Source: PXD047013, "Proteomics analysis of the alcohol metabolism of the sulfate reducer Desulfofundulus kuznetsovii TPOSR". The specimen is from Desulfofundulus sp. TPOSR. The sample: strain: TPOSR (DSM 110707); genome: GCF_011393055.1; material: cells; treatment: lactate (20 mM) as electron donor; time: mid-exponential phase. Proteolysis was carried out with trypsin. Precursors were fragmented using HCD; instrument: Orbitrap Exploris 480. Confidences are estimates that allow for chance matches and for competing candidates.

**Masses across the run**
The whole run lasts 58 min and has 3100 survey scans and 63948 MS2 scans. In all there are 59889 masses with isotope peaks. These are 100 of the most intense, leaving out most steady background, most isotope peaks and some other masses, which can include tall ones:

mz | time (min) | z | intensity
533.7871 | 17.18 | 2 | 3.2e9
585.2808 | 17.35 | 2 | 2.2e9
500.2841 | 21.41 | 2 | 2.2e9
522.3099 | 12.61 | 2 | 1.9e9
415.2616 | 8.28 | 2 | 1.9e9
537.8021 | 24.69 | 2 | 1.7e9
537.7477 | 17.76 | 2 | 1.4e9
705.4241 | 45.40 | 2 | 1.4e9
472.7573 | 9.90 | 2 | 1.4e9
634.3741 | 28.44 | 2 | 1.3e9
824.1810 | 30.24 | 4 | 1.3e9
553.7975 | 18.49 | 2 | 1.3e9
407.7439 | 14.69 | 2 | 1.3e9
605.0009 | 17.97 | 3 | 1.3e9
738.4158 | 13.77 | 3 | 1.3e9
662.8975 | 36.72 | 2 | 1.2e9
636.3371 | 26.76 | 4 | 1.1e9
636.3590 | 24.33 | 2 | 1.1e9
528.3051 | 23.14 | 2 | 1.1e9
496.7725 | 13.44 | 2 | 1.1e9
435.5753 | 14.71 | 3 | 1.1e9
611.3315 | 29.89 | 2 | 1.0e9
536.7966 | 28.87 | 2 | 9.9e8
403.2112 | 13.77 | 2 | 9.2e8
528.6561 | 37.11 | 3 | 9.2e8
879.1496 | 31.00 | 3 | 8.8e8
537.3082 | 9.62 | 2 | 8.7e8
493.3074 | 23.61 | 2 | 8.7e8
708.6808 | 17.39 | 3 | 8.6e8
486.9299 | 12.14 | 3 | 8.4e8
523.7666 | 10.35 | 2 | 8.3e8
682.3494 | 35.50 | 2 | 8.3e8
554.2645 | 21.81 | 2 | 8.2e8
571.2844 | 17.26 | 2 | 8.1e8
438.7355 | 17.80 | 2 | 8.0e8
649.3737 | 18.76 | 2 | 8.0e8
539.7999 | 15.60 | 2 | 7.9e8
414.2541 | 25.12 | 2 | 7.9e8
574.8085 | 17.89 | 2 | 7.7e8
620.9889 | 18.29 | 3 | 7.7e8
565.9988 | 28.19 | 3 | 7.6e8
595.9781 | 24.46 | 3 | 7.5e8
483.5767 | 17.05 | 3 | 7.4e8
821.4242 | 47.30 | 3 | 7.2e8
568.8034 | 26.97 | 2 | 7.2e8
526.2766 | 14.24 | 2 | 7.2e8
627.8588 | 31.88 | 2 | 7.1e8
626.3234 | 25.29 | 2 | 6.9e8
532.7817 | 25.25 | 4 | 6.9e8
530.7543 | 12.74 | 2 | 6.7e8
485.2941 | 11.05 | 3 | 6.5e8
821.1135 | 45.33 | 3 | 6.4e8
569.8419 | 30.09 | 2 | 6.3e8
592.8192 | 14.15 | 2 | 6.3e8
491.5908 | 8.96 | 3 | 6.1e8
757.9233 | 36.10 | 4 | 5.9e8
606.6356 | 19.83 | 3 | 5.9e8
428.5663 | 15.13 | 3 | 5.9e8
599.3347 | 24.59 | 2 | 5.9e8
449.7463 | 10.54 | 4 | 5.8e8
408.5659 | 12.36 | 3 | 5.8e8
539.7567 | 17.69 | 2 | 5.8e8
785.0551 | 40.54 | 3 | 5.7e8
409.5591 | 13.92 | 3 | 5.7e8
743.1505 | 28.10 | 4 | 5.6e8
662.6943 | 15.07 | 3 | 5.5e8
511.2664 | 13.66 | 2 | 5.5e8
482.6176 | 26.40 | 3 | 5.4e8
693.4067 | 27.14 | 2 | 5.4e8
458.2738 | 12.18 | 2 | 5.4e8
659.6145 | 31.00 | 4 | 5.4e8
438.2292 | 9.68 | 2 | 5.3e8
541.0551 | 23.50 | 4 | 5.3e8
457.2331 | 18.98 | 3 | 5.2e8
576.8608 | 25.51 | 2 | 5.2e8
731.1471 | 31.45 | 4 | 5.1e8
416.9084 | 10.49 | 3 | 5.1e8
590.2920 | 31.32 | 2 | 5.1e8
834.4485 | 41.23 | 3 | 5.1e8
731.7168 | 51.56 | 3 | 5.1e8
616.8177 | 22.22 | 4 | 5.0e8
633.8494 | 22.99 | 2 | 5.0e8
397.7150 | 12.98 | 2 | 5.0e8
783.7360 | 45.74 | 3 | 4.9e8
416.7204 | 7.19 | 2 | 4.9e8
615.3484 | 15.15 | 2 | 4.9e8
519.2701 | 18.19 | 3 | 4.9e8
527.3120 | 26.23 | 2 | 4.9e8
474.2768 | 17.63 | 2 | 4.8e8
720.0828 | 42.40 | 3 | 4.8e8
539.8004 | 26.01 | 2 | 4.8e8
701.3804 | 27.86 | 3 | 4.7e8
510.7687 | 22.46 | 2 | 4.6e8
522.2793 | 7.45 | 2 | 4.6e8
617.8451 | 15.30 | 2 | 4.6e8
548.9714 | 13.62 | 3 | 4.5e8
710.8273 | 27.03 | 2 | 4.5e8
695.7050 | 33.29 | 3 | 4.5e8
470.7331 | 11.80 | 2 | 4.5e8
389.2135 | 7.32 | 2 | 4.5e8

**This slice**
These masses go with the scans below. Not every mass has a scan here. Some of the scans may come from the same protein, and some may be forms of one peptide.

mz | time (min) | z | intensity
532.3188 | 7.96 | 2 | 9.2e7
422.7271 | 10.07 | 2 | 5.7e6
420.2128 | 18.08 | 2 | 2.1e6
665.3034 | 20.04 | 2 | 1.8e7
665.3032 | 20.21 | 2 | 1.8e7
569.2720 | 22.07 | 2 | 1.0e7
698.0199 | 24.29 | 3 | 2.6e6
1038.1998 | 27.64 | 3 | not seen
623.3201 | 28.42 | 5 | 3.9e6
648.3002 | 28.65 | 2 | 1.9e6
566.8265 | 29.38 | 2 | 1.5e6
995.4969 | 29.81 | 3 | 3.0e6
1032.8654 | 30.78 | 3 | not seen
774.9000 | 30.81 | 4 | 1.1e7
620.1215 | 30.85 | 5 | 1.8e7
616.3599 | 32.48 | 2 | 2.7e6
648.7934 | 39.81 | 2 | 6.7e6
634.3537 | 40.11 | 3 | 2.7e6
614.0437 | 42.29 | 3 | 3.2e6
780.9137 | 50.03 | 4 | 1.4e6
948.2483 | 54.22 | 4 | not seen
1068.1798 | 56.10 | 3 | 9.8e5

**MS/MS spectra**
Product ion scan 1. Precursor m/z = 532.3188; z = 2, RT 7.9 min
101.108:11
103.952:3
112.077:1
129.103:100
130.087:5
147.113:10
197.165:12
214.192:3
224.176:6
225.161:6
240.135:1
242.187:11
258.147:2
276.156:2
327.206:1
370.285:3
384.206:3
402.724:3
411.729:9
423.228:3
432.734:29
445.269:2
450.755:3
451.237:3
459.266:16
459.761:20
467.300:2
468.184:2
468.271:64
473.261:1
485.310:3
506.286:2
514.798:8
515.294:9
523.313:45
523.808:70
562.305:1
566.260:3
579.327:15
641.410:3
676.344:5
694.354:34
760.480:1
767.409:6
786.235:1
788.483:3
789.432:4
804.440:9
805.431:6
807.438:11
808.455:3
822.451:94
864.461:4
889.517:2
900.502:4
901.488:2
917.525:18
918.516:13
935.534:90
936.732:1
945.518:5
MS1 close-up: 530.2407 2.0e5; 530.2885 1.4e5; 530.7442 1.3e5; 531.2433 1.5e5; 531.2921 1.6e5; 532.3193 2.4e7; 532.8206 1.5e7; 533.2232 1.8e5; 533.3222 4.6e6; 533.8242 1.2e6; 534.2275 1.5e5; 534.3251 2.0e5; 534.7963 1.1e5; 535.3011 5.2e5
Assigned peaks:
- 101.108: a1
- 129.103: y1-H2O
- 130.087: y1-NH3
- 147.113: y1
- 214.192: a2
- 224.176: b2-H2O
- 225.161: b2-NH3
- 242.187: b2
- 258.147: y2-H2O
- 276.156: y2
- 370.285: b3
- 402.724: y6-H2O^2+
- 411.729: y6^2+
- 423.228: y3
- 450.755: b7-NH3^2+
- 459.266: b7^2+
- 459.761: y7-NH3^2+
- 467.300: b4-H2O
- 468.271: y7^2+
- 485.310: b4
- 523.313: parent-H2O^2+
- 523.808: parent-NH3^2+
- 562.305: y4-NH3
- 579.327: y4
- 641.410: b5
- 676.344: y5-H2O
- 694.354: y5
- 788.483: b6
- 804.440: y6-H2O
- 805.431: y6-NH3
- 822.451: y6
- 900.502: b7-NH3
- 917.525: b7
- 918.516: y7-NH3
- 935.534: y7
Sequence: KLKDRFEK
Conf.: 0.99
Alternative assignments: none

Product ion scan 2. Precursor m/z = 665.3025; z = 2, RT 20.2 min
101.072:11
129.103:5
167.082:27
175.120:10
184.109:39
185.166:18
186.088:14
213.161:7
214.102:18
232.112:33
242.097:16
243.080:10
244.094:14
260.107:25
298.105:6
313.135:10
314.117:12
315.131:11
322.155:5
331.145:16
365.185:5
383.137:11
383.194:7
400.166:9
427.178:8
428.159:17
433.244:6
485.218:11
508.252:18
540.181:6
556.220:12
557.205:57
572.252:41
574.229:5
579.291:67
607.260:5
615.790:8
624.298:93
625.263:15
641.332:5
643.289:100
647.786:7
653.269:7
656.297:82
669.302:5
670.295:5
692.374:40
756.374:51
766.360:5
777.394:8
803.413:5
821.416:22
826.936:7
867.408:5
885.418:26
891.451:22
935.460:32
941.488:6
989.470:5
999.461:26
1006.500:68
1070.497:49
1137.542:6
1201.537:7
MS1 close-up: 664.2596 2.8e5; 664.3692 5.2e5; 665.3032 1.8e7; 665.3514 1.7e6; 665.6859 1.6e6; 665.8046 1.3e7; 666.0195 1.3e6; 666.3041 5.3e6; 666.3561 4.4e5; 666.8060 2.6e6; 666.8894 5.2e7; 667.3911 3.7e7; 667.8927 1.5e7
Assigned peaks:
- 101.072: a1
- 175.120: y1
- 186.088: AN internal
- 232.112: a2
- 242.097: b2-H2O
- 243.080: b2-NH3
- 244.094: NE internal
- 260.107: b2
- 313.135: b3-H2O
- 314.117: b3-NH3
- 315.131: ANE internal
- 322.155: y2
- 331.145: b3
- 427.178: b4-H2O
- 428.159: b4-NH3
- 485.218: y3
- 508.252: y4-CH4SO
- 556.220: b5-H2O
- 557.205: b5-NH3
- 572.252: y4
- 574.229: b5
- 579.291: y5-CH4SO
- 643.289: y5
- 656.297: parent-H2O^2+
- 669.302: b6-H2O
- 670.295: b6-NH3
- 692.374: y6-CH4SO
- 756.374: y6
- 821.416: y7-CH4SO
- 867.408: y7-H2O
- 885.418: y7
- 935.460: y8-CH4SO
- 999.461: y8
- 1006.500: y9-CH4SO
- 1070.497: y9
- 1137.542: y10-CH4SO
- 1201.537: y10
Sequence: QMANEIASYM(+15.99)R
Conf.: 0.99
Alternative assignments: none

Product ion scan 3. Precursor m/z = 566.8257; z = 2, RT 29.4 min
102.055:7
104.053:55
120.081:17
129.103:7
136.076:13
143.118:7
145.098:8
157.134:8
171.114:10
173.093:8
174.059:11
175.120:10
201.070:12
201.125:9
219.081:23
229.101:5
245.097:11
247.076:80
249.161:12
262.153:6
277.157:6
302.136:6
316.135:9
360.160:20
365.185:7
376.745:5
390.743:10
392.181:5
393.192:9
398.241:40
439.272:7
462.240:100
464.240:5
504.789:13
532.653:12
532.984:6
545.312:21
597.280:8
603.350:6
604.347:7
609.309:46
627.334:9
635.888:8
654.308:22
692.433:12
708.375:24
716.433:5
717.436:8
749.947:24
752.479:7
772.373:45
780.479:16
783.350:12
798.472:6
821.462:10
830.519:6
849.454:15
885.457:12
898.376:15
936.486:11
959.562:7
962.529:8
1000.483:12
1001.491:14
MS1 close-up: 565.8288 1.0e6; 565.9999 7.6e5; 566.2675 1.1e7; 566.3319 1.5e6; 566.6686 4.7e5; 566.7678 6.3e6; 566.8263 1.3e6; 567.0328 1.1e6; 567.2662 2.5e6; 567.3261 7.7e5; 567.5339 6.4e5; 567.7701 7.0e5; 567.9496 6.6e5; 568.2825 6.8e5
Assigned peaks: none made
Sequence: no peptide assigned

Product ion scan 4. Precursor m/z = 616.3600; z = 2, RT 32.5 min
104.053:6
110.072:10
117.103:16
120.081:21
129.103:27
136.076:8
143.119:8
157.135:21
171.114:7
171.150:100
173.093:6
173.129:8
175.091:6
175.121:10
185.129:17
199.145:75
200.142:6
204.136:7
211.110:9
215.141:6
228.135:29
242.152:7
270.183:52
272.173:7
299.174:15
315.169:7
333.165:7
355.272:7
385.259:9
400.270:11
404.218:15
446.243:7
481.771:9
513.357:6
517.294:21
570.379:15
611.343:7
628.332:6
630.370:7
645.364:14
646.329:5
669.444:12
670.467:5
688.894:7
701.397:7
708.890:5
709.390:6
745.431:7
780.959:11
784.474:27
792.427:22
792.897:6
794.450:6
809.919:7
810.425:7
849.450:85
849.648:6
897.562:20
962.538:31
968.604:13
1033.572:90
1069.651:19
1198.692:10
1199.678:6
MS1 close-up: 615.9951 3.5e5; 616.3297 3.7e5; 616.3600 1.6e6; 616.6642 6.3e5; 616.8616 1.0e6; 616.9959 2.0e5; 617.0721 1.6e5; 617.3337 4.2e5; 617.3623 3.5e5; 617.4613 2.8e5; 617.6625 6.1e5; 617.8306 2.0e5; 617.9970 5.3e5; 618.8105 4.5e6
Assigned peaks:
- 120.081: imm F
- 129.103: y1-H2O
- 143.119: VA-CO internal
- 157.135: AL-CO internal
- 171.114: VA internal
- 171.150: a2
- 185.129: AL internal
- 199.145: b2
- 204.136: y2
- 242.152: QL internal
- 270.183: b3
- 315.169: y3-H2O
- 404.218: y4
- 446.243: LGFQ internal
- 481.771: y9^2+
- 517.294: y5
- 628.332: y6-NH3
- 645.364: y6
- 792.427: y7
- 849.450: y8
- 962.538: y9
- 1033.572: y10
Sequence: VVALGFQLAEGK
Conf.: 0.99
Alternative assignments: none

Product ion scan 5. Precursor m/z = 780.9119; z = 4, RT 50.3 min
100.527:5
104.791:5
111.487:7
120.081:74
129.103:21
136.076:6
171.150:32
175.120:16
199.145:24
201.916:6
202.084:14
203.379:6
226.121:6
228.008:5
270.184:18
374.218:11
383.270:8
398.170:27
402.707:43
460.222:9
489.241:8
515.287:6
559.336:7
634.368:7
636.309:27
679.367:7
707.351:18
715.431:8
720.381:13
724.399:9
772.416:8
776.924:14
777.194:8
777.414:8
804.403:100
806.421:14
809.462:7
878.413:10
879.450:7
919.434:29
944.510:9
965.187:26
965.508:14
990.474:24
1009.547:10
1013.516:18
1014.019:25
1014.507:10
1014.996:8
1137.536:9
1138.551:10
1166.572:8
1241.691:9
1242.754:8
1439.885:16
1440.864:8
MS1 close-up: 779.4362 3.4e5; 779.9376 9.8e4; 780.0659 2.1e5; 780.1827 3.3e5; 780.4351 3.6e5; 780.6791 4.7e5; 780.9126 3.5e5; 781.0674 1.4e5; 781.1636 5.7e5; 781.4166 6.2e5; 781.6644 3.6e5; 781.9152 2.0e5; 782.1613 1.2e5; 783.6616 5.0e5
Assigned peaks:
- 120.081: imm F
- 171.150: a2
- 175.120: y1
- 199.145: b2
- 226.121: PQ internal
- 270.184: b3
- 374.218: y3
- 383.270: b4
- 398.170: GPQD internal
- 402.707: y7^2+
- 460.222: y8^2+
- 489.241: y4
- 636.309: y5
- 707.351: y6
- 715.431: b7
- 804.403: y7
- 919.434: y8
- 990.474: y9
- 1137.536: y10
- 1138.551: y21-NH3^2+
- 1439.885: b14
Sequence: VVALGFQLAEGKLIGPQDFFADPAFDQAR
Conf.: 0.90
Alternative assignments: none

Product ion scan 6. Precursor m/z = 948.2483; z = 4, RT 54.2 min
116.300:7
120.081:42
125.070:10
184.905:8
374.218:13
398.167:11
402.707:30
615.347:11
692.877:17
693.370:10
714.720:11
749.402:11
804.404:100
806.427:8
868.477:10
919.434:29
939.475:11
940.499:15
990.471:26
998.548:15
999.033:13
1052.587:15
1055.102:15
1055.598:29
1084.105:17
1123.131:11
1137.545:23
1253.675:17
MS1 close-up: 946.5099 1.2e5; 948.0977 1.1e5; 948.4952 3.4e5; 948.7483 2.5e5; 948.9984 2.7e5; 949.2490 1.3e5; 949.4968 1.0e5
Compared with scan 5, this peptide measures about 669.35 Da heavier. Recurring here: that scan's y3, y7, y7^2+, y8, y9 and y10. Shifted by that mass: scan 5's b2 to 868.477 (b8 here).
Assigned peaks:
- 120.081: imm F
- 374.218: y3
- 398.167: GPQD internal
- 402.707: y7^2+
- 692.877: b13^2+
- 804.404: y7
- 868.477: b8
- 919.434: y8
- 990.471: y9
- 998.548: b19^2+
- 1052.587: b10
- 1055.102: b20^2+
- 1055.598: b20^2+ isotope
- 1123.131: b22-H2O^2+
- 1137.545: y10
- 1253.675: b24^2+
Sequence: FDGPPRVVALGFQLAEGKLIGPQDFFADPAFDQAR
Conf.: 0.90
Alternative assignments: none

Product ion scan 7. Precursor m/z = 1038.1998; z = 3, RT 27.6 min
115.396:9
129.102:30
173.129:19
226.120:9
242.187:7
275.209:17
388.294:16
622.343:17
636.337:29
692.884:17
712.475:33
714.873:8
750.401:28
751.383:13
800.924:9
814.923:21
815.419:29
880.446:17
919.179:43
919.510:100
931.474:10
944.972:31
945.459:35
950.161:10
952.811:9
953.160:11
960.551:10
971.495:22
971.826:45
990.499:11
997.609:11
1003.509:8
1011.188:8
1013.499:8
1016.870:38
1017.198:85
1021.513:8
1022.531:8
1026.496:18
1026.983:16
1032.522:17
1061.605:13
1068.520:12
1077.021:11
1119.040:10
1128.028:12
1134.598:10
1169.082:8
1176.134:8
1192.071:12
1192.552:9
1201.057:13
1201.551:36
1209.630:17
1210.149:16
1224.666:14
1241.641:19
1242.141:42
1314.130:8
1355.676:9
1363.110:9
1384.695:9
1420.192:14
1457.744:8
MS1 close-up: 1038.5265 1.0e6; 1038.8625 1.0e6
Assigned peaks:
- 129.102: y1-H2O
- 173.129: a2
- 275.209: y2
- 388.294: y3
- 636.337: b11^2+
- 692.884: b12^2+
- 712.475: y6
- 750.401: b13^2+
- 814.923: b14^2+
- 815.419: b14^2+ isotope
- 880.446: b15^2+
- 944.972: b16^2+
- 960.551: y8
- 971.495: y24^3+
- 971.826: y24^3+ isotope
- 997.609: y9-CH4SO
- 1003.509: b9-H2O
- 1016.870: parent-CH4SO^3+
- 1017.198: parent-CH4SO^3+ isotope
- 1021.513: b9
- 1026.496: b17^2+
- 1032.522: parent-NH3^3+
- 1061.605: y9
- 1068.520: b18-NH3^2+
- 1077.021: b18^2+
- 1119.040: b19-NH3^2+
- 1134.598: b10
- 1192.071: b20-H2O^2+
- 1192.552: b20-NH3^2+
- 1201.057: b20^2+
- 1201.551: b20^2+ isotope
- 1224.666: y10
- 1241.641: y20^2+
- 1242.141: y20^2+ isotope
Sequence: SLGPFEPHRLHLDEMEYTTM(+15.99)PQVLKK
Conf.: 0.99
Alternative assignments: none

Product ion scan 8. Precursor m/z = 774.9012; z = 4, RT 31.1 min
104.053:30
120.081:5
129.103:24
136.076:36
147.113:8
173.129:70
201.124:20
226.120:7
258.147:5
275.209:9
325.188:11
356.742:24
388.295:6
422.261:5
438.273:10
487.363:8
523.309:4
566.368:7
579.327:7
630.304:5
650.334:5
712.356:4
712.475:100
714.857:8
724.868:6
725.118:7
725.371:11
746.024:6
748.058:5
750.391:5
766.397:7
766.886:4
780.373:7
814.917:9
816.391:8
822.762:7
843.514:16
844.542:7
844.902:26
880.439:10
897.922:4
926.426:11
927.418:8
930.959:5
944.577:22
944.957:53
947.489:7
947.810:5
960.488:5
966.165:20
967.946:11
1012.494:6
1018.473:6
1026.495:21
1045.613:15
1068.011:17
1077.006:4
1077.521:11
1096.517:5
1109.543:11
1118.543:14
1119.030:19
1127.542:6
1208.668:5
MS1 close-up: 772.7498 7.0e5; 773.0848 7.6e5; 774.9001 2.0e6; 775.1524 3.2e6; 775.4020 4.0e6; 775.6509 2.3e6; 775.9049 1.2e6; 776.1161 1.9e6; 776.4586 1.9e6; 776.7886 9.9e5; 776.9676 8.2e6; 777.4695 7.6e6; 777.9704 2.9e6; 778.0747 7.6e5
Compared with scan 7, the neutral mass is about 16.00 Da lighter. The peaks in common include scan 7's b14^2+, b15^2+, b16^2+, b17^2+, b18^2+, y2, y3 and y6. Moved by the same mass, divided by the ion's charge: that scan's y9 to 1045.613, y10 to 1208.668, y24^3+ to 966.165.
Assigned peaks:
- 104.053: imm M
- 120.081: imm F
- 129.103: y1-H2O
- 136.076: imm Y
- 147.113: y1
- 173.129: a2
- 201.124: b2
- 226.120: PQ internal
- 258.147: b3
- 275.209: y2
- 325.188: PQV internal
- 356.742: y6^2+
- 388.295: y3
- 422.261: y7^2+
- 438.273: PQVL internal
- 487.363: y4
- 523.309: y9^2+
- 566.368: PQVLK internal
- 630.304: b16^3+
- 712.475: y6
- 724.868: y24^4+
- 725.118: y24^4+ isotope
- 725.371: y24^4+ 2nd isotope
- 750.391: b13^2+
- 814.917: b14^2+
- 822.762: y20^3+
- 843.514: y7
- 880.439: b15^2+
- 944.577: y8
- 944.957: b16^2+
- 966.165: y24^3+
- 1026.495: b17^2+
- 1045.613: y9
- 1068.011: b18-H2O^2+
- 1077.006: b18^2+
- 1118.543: b19-H2O^2+
- 1119.030: b19-NH3^2+
- 1127.542: b19^2+
- 1208.668: y10
Sequence: SLGPFEPHRLHLDEMEYTTMPQVLKK
Conf.: 0.99
Alternative assignments: none

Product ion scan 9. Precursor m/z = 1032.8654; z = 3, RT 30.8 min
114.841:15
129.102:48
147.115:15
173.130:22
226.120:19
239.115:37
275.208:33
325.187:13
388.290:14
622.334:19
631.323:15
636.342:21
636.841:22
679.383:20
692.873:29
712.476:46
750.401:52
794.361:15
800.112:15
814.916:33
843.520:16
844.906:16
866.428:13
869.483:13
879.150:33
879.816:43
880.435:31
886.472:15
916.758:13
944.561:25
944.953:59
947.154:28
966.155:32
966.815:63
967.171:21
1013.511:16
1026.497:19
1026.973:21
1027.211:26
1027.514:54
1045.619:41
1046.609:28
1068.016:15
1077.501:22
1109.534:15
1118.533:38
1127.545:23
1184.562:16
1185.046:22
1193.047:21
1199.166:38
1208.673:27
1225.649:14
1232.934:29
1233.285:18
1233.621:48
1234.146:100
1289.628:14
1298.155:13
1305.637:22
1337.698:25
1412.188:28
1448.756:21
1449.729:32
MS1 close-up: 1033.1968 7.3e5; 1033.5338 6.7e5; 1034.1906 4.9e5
The same neutral mass as scan 8, at another charge and at about the same time. Recurring here: scan 8's y2, y3, y6, y7, y8, y9, y10 and y24^3+.
Assigned peaks:
- 129.102: y1-H2O
- 147.115: y1
- 173.130: a2
- 226.120: PQ internal
- 275.208: y2
- 325.187: PQV internal
- 388.290: y3
- 636.342: b11^2+
- 636.841: b11^2+ isotope
- 692.873: b12^2+
- 712.476: y6
- 750.401: b13^2+
- 814.916: b14^2+
- 843.520: y7
- 880.435: b15^2+
- 944.561: y8
- 944.953: b16^2+
- 947.154: y23^3+
- 966.155: y24^3+
- 1026.497: b17^2+
- 1045.619: y9
- 1068.016: b18-H2O^2+
- 1118.533: b19-H2O^2+
- 1127.545: b19^2+
- 1184.562: b20-NH3^2+
- 1193.047: b20^2+
- 1208.673: y10
- 1233.621: y20^2+
- 1289.628: y21-NH3^2+
- 1298.155: y21^2+
- 1337.698: y11
- 1448.756: y24^2+
Sequence: SLGPFEPHRLHLDEMEYTTMPQVLKK
Conf.: 0.99
Alternative assignments: none

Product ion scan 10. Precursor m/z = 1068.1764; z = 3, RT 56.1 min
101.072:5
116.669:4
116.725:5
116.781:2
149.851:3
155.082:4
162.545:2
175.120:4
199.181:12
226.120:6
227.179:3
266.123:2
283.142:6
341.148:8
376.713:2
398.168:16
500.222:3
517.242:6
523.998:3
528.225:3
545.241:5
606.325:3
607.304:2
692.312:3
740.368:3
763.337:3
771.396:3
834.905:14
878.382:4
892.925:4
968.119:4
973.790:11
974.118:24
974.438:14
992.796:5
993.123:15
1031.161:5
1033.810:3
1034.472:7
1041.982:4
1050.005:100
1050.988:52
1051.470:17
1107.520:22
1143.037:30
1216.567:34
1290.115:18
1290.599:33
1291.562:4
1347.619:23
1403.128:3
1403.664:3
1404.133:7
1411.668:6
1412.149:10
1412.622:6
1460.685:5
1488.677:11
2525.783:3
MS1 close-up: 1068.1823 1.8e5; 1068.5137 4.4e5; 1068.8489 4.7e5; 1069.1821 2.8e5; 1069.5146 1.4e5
Assigned peaks:
- 101.072: imm Q
- 155.082: GP internal
- 175.120: y1
- 199.181: a2
- 226.120: PQ internal
- 227.179: b2
- 283.142: GPQ internal
- 341.148: PQD internal
- 398.168: GPQD internal
- 606.325: b6-H2O
- 607.304: b6-NH3
- 740.368: y6
- 771.396: b7
- 834.905: y14^2+
- 973.790: y25^3+
- 974.118: y25^3+ isotope
- 992.796: y26^3+
- 993.123: y26^3+ isotope
- 1050.005: y18^2+
- 1107.520: y19^2+
- 1143.037: y20^2+
- 1216.567: y21^2+
- 1290.115: y22^2+
- 1347.619: y23^2+
- 1403.128: y24-NH3^2+
- 1411.668: y24^2+
- 1488.677: y26^2+
Sequence: LIGPQDFFADPAFDQARQMANEIASYMR
Conf.: 0.90
Alternative assignments: none

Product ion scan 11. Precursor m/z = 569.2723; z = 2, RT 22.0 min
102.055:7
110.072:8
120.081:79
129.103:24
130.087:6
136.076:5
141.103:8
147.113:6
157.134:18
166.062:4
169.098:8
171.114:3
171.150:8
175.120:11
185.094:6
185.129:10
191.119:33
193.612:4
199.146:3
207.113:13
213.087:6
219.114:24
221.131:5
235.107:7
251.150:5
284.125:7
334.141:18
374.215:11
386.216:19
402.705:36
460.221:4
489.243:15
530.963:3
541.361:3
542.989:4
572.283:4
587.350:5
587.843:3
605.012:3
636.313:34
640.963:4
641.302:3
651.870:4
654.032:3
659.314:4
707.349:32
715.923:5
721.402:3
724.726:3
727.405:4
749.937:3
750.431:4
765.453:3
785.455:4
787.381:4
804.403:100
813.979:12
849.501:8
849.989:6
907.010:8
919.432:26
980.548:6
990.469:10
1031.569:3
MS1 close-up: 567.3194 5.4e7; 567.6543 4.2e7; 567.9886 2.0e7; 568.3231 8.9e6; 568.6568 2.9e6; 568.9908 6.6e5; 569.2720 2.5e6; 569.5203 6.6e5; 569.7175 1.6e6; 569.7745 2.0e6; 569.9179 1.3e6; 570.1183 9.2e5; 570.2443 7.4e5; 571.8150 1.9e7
Compared with scan 5, this peptide measures about 1983.09 Da lighter. Recurring here: that scan's y4, y5, y6, y7, y7^2+, y8, y8^2+ and y9.
Assigned peaks:
- 120.081: imm F
- 141.103: PA-CO internal
- 169.098: PA internal
- 175.120: y1
- 185.094: DP-CO internal
- 191.119: a2
- 213.087: DP internal
- 219.114: b2
- 284.125: ADP internal
- 334.141: b3
- 374.215: y3
- 402.705: y7^2+
- 460.221: y8^2+
- 489.243: y4
- 636.313: y5
- 707.349: y6
- 787.381: y7-NH3
- 804.403: y7
- 919.432: y8
- 990.469: y9
Sequence: FADPAFDQAR
Conf.: 0.99
Alternative assignments: none

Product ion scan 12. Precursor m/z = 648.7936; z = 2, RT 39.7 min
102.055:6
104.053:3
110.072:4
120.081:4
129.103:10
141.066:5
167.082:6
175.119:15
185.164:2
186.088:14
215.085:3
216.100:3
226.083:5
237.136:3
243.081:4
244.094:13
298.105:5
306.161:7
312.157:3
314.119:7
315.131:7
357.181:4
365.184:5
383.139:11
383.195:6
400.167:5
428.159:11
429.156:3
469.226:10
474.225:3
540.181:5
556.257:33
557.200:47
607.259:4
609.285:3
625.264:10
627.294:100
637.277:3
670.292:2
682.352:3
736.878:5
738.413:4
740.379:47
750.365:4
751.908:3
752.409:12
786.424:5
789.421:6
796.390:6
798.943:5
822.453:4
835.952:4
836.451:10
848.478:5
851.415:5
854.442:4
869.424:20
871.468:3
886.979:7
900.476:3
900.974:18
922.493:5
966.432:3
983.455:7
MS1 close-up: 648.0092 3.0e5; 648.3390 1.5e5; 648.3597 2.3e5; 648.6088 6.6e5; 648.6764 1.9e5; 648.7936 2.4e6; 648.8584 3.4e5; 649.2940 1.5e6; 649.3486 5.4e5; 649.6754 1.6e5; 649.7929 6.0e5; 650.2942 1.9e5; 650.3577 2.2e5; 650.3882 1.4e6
Assigned peaks:
- 102.055: imm E
- 104.053: imm M
- 175.119: y1
- 186.088: AN internal
- 215.085: a2
- 216.100: NE-CO internal
- 226.083: NE-H2O internal
- 243.081: b2
- 244.094: NE internal
- 306.161: y2
- 314.119: b3
- 315.131: ANE internal
- 357.181: NEI internal
- 400.167: a4
- 428.159: b4
- 469.226: y3
- 540.181: b5-NH3
- 556.257: y4
- 557.200: b5
- 609.285: y5-H2O
- 627.294: y5
- 670.292: b6
- 740.379: y6
- 851.415: y7-H2O
- 869.424: y7
- 966.432: y8-NH3
- 983.455: y8
Sequence: (-17.03)-QMANEIASYMR
Conf.: 0.99
Alternative assignments: none

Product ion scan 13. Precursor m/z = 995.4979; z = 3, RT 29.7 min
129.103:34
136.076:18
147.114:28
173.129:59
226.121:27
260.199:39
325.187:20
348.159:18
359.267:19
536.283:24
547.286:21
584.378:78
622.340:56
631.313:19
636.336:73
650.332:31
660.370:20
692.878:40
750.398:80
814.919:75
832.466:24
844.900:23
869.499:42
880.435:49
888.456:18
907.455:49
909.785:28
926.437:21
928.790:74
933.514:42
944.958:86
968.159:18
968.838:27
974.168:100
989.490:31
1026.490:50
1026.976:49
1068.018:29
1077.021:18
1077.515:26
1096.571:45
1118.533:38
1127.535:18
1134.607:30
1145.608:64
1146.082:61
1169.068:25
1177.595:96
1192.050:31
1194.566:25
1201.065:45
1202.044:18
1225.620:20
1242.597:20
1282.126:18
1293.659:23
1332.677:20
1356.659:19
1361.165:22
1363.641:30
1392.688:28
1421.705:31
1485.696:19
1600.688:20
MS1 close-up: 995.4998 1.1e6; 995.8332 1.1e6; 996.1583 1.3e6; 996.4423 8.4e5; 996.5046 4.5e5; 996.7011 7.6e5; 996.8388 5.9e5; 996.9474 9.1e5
Compared with scan 7, this peptide measures about 128.11 Da lighter. The peaks in common include scan 7's b12^2+, b13^2+, b14^2+, b15^2+, b16^2+, b17^2+, b18^2+ and b20^2+. Moved by the same mass, divided by the ion's charge: scan 7's y6 to 584.378 (y5 here), y9 to 933.514 (y8 here), y10 to 1096.571 (y9 here), y20^2+ to 1177.595 (y19^2+ here), y24^3+ to 928.790 (y23^3+ here).
Assigned peaks:
- 129.103: y1-H2O
- 136.076: imm Y
- 147.114: y1
- 173.129: a2
- 226.121: PQ internal
- 260.199: y2
- 325.187: PQV internal
- 359.267: y3
- 584.378: y5
- 631.313: b6
- 636.336: b11^2+
- 692.878: b12^2+
- 750.398: b13^2+
- 814.919: b14^2+
- 832.466: y7
- 880.435: b15^2+
- 909.785: y22^3+
- 928.790: y23^3+
- 933.514: y8
- 944.958: b16^2+
- 974.168: parent-CH4SO^3+
- 989.490: parent-H2O^3+
- 1026.490: b17^2+
- 1068.018: b18-H2O^2+
- 1077.021: b18^2+
- 1077.515: b18^2+ isotope
- 1096.571: y9
- 1118.533: b19-H2O^2+
- 1127.535: b19^2+
- 1134.607: b10
- 1169.068: y19-NH3^2+
- 1177.595: y19^2+
- 1192.050: b20-H2O^2+
- 1201.065: b20^2+
- 1225.620: y10
- 1356.659: y11
- 1392.688: y23^2+
- 1421.705: y12-CH4SO
- 1485.696: y12
Sequence: SLGPFEPHRLHLDEMEYTTM(+15.99)PQVLK
Conf.: 0.99
Alternative assignments: none

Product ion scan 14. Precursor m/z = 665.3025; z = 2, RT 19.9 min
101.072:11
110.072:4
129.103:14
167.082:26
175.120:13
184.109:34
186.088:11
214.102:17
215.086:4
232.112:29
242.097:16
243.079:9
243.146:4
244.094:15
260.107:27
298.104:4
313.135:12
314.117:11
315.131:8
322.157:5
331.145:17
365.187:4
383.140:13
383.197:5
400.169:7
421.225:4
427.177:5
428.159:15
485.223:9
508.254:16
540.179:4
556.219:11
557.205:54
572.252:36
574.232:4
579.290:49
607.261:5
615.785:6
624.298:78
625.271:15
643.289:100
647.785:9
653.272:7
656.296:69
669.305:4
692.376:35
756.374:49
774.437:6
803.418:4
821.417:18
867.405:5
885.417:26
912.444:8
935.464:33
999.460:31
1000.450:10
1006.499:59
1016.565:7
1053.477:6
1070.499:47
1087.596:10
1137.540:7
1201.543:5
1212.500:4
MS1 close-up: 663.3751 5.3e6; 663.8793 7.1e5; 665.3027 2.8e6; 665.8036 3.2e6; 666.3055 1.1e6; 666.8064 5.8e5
The same precursor as scan 2 and at about the same time. Shared peaks include that scan's y3, y4, y5, y6, y7, y8, y9 and y10.
Assigned peaks:
- 101.072: a1
- 175.120: y1
- 186.088: AN internal
- 232.112: a2
- 242.097: b2-H2O
- 243.079: b2-NH3
- 244.094: NE internal
- 260.107: b2
- 313.135: b3-H2O
- 314.117: b3-NH3
- 315.131: ANE internal
- 322.157: y2
- 331.145: b3
- 421.225: y3-CH4SO
- 427.177: b4-H2O
- 428.159: b4-NH3
- 485.223: y3
- 508.254: y4-CH4SO
- 556.219: b5-H2O
- 557.205: b5-NH3
- 572.252: y4
- 574.232: b5
- 579.290: y5-CH4SO
- 643.289: y5
- 656.296: parent-H2O^2+
- 669.305: b6-H2O
- 692.376: y6-CH4SO
- 756.374: y6
- 821.417: y7-CH4SO
- 867.405: y7-H2O
- 885.417: y7
- 935.464: y8-CH4SO
- 999.460: y8
- 1006.499: y9-CH4SO
- 1053.477: y9-NH3
- 1070.499: y9
- 1137.540: y10-CH4SO
- 1201.543: y10
Sequence: QMANEIASYM(+15.99)R
Conf.: 0.99
Alternative assignments: none

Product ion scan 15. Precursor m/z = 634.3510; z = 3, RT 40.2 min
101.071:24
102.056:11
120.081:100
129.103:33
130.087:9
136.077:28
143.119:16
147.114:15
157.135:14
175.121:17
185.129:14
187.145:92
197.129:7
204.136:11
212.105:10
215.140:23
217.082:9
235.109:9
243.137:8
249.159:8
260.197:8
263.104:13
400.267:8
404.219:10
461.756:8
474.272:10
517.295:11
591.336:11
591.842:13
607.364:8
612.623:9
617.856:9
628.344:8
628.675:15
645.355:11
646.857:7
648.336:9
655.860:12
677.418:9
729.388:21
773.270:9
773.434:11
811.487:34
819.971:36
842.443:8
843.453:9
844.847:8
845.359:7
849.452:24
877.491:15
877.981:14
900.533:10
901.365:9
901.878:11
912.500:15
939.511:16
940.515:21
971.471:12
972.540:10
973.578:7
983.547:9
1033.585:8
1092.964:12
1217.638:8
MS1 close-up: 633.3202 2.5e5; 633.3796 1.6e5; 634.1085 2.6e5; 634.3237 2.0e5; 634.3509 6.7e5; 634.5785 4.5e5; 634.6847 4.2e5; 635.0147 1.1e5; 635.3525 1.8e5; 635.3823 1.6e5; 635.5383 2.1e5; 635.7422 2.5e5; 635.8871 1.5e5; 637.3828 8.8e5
Against scan 4, this peptide measures about 669.33 Da heavier. The peaks in common include scan 4's y2, y4, y5, y6, y8 and y10. Moved by the same mass: scan 4's b3 to 939.511 (b9 here).
Assigned peaks:
- 101.071: imm Q
- 102.056: imm E
- 120.081: imm F
- 129.103: y1-H2O
- 130.087: y1-NH3
- 147.114: y1
- 204.136: y2
- 235.109: a2
- 263.104: b2
- 404.219: y4
- 517.295: y5
- 607.364: y12-H2O^2+
- 628.344: parent-H2O^3+
- 628.675: parent-NH3^3+
- 645.355: y6
- 819.971: y16^2+
- 849.452: y8
- 877.491: y17^2+
- 877.981: b17^2+
- 939.511: b9
- 1033.585: y10
Sequence: FDGPPRVVALGFQLAEGK
Conf.: 0.99
Alternative assignments: none

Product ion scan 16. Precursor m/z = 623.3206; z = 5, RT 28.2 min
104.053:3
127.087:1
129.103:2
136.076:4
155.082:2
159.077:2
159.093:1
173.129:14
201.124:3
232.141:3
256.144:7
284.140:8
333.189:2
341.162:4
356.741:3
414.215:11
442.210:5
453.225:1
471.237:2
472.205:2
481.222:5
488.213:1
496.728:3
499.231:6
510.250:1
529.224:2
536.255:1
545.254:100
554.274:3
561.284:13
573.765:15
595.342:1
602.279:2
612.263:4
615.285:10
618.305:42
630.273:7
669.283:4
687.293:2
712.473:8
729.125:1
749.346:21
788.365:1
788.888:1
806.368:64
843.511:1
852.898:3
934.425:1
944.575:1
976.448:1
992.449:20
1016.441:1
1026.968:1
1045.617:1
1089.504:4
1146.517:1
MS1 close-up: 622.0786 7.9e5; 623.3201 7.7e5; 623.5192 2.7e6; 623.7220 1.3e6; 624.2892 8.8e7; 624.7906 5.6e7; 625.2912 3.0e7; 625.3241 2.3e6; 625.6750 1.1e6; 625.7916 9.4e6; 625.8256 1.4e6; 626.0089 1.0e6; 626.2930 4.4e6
Relative to scan 8, this peptide measures about 15.99 Da heavier. The peaks in common include that scan's b2, y6, y6^2+, y7, y8 and y9.
Assigned peaks:
- 104.053: imm M
- 129.103: y1-H2O
- 136.076: imm Y
- 173.129: a2
- 201.124: b2
- 356.741: y6^2+
- 712.473: y6
- 843.511: y7
- 944.575: y8
- 1045.617: y9
Sequence: SLGPFEPHRLHLDEM(+15.99)EYTTMPQVLKK
Conf.: 0.60
Alternative assignments: none

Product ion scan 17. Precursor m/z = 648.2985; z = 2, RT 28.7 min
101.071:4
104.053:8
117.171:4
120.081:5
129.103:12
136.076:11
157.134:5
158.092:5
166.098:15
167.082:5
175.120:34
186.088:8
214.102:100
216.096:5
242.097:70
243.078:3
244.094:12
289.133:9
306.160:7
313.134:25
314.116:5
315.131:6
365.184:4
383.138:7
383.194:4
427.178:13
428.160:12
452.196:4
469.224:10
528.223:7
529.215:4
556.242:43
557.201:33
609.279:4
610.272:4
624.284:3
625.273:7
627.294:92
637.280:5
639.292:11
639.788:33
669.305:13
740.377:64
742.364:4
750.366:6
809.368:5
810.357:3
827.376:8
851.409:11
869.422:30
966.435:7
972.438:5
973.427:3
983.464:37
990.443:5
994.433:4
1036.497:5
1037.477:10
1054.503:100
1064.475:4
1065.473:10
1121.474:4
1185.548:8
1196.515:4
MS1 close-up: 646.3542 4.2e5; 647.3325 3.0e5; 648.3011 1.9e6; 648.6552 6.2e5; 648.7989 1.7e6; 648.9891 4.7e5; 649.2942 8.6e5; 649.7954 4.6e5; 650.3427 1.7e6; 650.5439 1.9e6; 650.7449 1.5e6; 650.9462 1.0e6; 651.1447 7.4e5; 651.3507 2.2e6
Assigned peaks: none made
Sequence: not identified

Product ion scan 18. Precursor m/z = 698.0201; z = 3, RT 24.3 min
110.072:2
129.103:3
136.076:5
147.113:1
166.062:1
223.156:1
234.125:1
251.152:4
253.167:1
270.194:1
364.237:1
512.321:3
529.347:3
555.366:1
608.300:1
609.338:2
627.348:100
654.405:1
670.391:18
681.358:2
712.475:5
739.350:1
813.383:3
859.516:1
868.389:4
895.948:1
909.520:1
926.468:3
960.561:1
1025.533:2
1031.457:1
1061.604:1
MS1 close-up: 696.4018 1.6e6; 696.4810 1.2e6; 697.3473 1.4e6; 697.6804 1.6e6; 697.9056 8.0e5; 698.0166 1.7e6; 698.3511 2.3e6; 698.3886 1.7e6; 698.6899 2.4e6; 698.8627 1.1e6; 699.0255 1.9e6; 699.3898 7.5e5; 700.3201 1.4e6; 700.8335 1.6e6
Relative to scan 7, the neutral mass is about 1020.54 Da lighter. Recurring here: scan 7's y6, y8 and y9.
Assigned peaks:
- 110.072: imm H
- 129.103: y1-H2O
- 136.076: imm Y
- 147.113: y1
- 223.156: a2
- 251.152: b2
- 364.237: b3
- 608.300: b5
- 712.475: y6
- 739.350: b6
- 859.516: y7
- 868.389: b7
- 960.561: y8
- 1031.457: b8
- 1061.604: y9
Sequence: LHLDEMEYTTM(+15.99)PQVLKK
Conf.: 0.99
Alternative assignments: none

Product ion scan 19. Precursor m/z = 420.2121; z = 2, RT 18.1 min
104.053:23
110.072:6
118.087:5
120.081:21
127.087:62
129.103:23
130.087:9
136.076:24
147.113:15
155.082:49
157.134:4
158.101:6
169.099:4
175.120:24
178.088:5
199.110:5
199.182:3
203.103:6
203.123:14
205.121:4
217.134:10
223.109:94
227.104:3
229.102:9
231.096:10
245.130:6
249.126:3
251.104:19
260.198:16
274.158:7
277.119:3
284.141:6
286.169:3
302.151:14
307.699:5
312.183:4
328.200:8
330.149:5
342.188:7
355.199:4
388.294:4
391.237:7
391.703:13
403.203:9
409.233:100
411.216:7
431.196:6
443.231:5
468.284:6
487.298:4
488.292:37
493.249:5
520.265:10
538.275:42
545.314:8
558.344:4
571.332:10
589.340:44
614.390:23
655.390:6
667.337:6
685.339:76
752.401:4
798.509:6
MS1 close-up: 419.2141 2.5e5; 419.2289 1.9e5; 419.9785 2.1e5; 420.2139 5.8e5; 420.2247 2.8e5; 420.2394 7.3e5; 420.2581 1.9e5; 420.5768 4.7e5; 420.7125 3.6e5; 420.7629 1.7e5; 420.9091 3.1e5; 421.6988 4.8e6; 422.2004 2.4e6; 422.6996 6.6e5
Assigned peaks:
- 110.072: imm H
- 120.081: imm F
- 127.087: a2
- 155.082: b2
- 175.120: y1
- 199.110: EP-CO internal
- 217.134: PF-CO internal
- 227.104: EP internal
- 245.130: PF internal
- 249.126: FE-CO internal
- 274.158: a3
- 277.119: FE internal
- 284.141: b3-H2O
- 302.151: b3
- 312.183: y2
- 391.703: y6^2+
- 403.203: a4
- 409.233: y3
- 431.196: b4
- 520.265: y4-H2O
- 538.275: y4
- 667.337: y5-H2O
- 685.339: y5
Sequence: GPFEPHR
Conf.: 0.99
Alternative assignments: none

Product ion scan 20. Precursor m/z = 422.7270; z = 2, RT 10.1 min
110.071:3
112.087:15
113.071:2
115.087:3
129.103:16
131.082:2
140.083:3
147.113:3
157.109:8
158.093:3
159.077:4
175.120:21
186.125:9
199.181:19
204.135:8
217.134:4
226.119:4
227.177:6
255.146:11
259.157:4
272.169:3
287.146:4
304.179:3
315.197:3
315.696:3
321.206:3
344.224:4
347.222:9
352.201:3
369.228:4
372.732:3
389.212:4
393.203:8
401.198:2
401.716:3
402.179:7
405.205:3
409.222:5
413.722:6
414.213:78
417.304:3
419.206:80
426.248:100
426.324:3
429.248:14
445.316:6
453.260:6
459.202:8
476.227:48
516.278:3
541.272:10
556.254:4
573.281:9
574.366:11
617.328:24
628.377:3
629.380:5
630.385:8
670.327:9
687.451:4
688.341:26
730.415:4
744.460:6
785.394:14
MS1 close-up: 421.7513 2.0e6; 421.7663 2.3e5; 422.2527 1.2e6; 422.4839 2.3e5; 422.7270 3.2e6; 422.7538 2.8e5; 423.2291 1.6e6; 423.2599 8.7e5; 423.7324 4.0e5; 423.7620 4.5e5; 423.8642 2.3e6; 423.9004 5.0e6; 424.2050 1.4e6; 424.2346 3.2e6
Assigned peaks:
- 112.087: imm R-NH3
- 157.109: y1-H2O
- 158.093: y1-NH3
- 175.120: y1
- 255.146: y2-NH3
- 272.169: y2
- 287.146: b5^2+
- 304.179: b2
- 352.201: y3-NH3
- 369.228: y3
- 401.198: b3-H2O
- 402.179: b3-NH3
- 409.222: y4-NH3
- 413.722: parent-H2O^2+
- 414.213: parent-NH3^2+
- 419.206: b3
- 426.248: y4
- 459.202: b4-NH3
- 476.227: b4
- 541.272: y5
- 556.254: b5-NH3
- 573.281: b5
- 670.327: b6
- 688.341: y6
Sequence: RFDGPPR
Conf.: 0.99
Alternative assignments: none

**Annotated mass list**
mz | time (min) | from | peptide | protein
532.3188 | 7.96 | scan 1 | KLKDRFEK | fbp
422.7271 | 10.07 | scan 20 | RFDGPPR | fbp
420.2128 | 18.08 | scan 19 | GPFEPHR | fbp
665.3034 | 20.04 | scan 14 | QMANEIASYM(+15.99)R | fbp
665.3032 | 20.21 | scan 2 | QMANEIASYM(+15.99)R | fbp
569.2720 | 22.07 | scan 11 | FADPAFDQAR | fbp
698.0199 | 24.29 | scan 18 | LHLDEMEYTTM(+15.99)PQVLKK | fbp
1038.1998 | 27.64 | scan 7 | SLGPFEPHRLHLDEMEYTTM(+15.99)PQVLKK | fbp
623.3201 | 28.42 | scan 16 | SLGPFEPHRLHLDEM(+15.99)EYTTMPQVLKK (uncertain) | fbp, if the peptide is right
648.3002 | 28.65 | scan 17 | unknown | -
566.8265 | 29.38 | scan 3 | unknown | -
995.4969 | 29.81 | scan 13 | SLGPFEPHRLHLDEMEYTTM(+15.99)PQVLK | fbp
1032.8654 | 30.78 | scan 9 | SLGPFEPHRLHLDEMEYTTMPQVLKK | fbp
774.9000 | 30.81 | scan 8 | SLGPFEPHRLHLDEMEYTTMPQVLKK | fbp
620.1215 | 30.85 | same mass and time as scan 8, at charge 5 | SLGPFEPHRLHLDEMEYTTMPQVLKK | fbp
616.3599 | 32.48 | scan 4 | VVALGFQLAEGK | fbp
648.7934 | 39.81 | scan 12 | (-17.03)-QMANEIASYMR | fbp
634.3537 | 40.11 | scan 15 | FDGPPRVVALGFQLAEGK | fbp
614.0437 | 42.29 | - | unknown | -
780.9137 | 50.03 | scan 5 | VVALGFQLAEGKLIGPQDFFADPAFDQAR | fbp
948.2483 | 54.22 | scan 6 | FDGPPRVVALGFQLAEGKLIGPQDFFADPAFDQAR | fbp
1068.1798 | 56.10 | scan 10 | LIGPQDFFADPAFDQARQMANEIASYMR | fbp

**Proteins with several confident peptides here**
- Scans 1, 2, 4, 5, 6, 7, 8, 9, 10, 11, 12, 13, 14, 15, 18, 19 and 20: 13 peptides of Fructose-1,6-bisphosphate aldolase/phosphatase (fbp, A0A1M6EZI1, Desulfofundulus thermosubterraneus). These scans cover residues 283-362 of its 364 residues. Scan 16 may belong here too.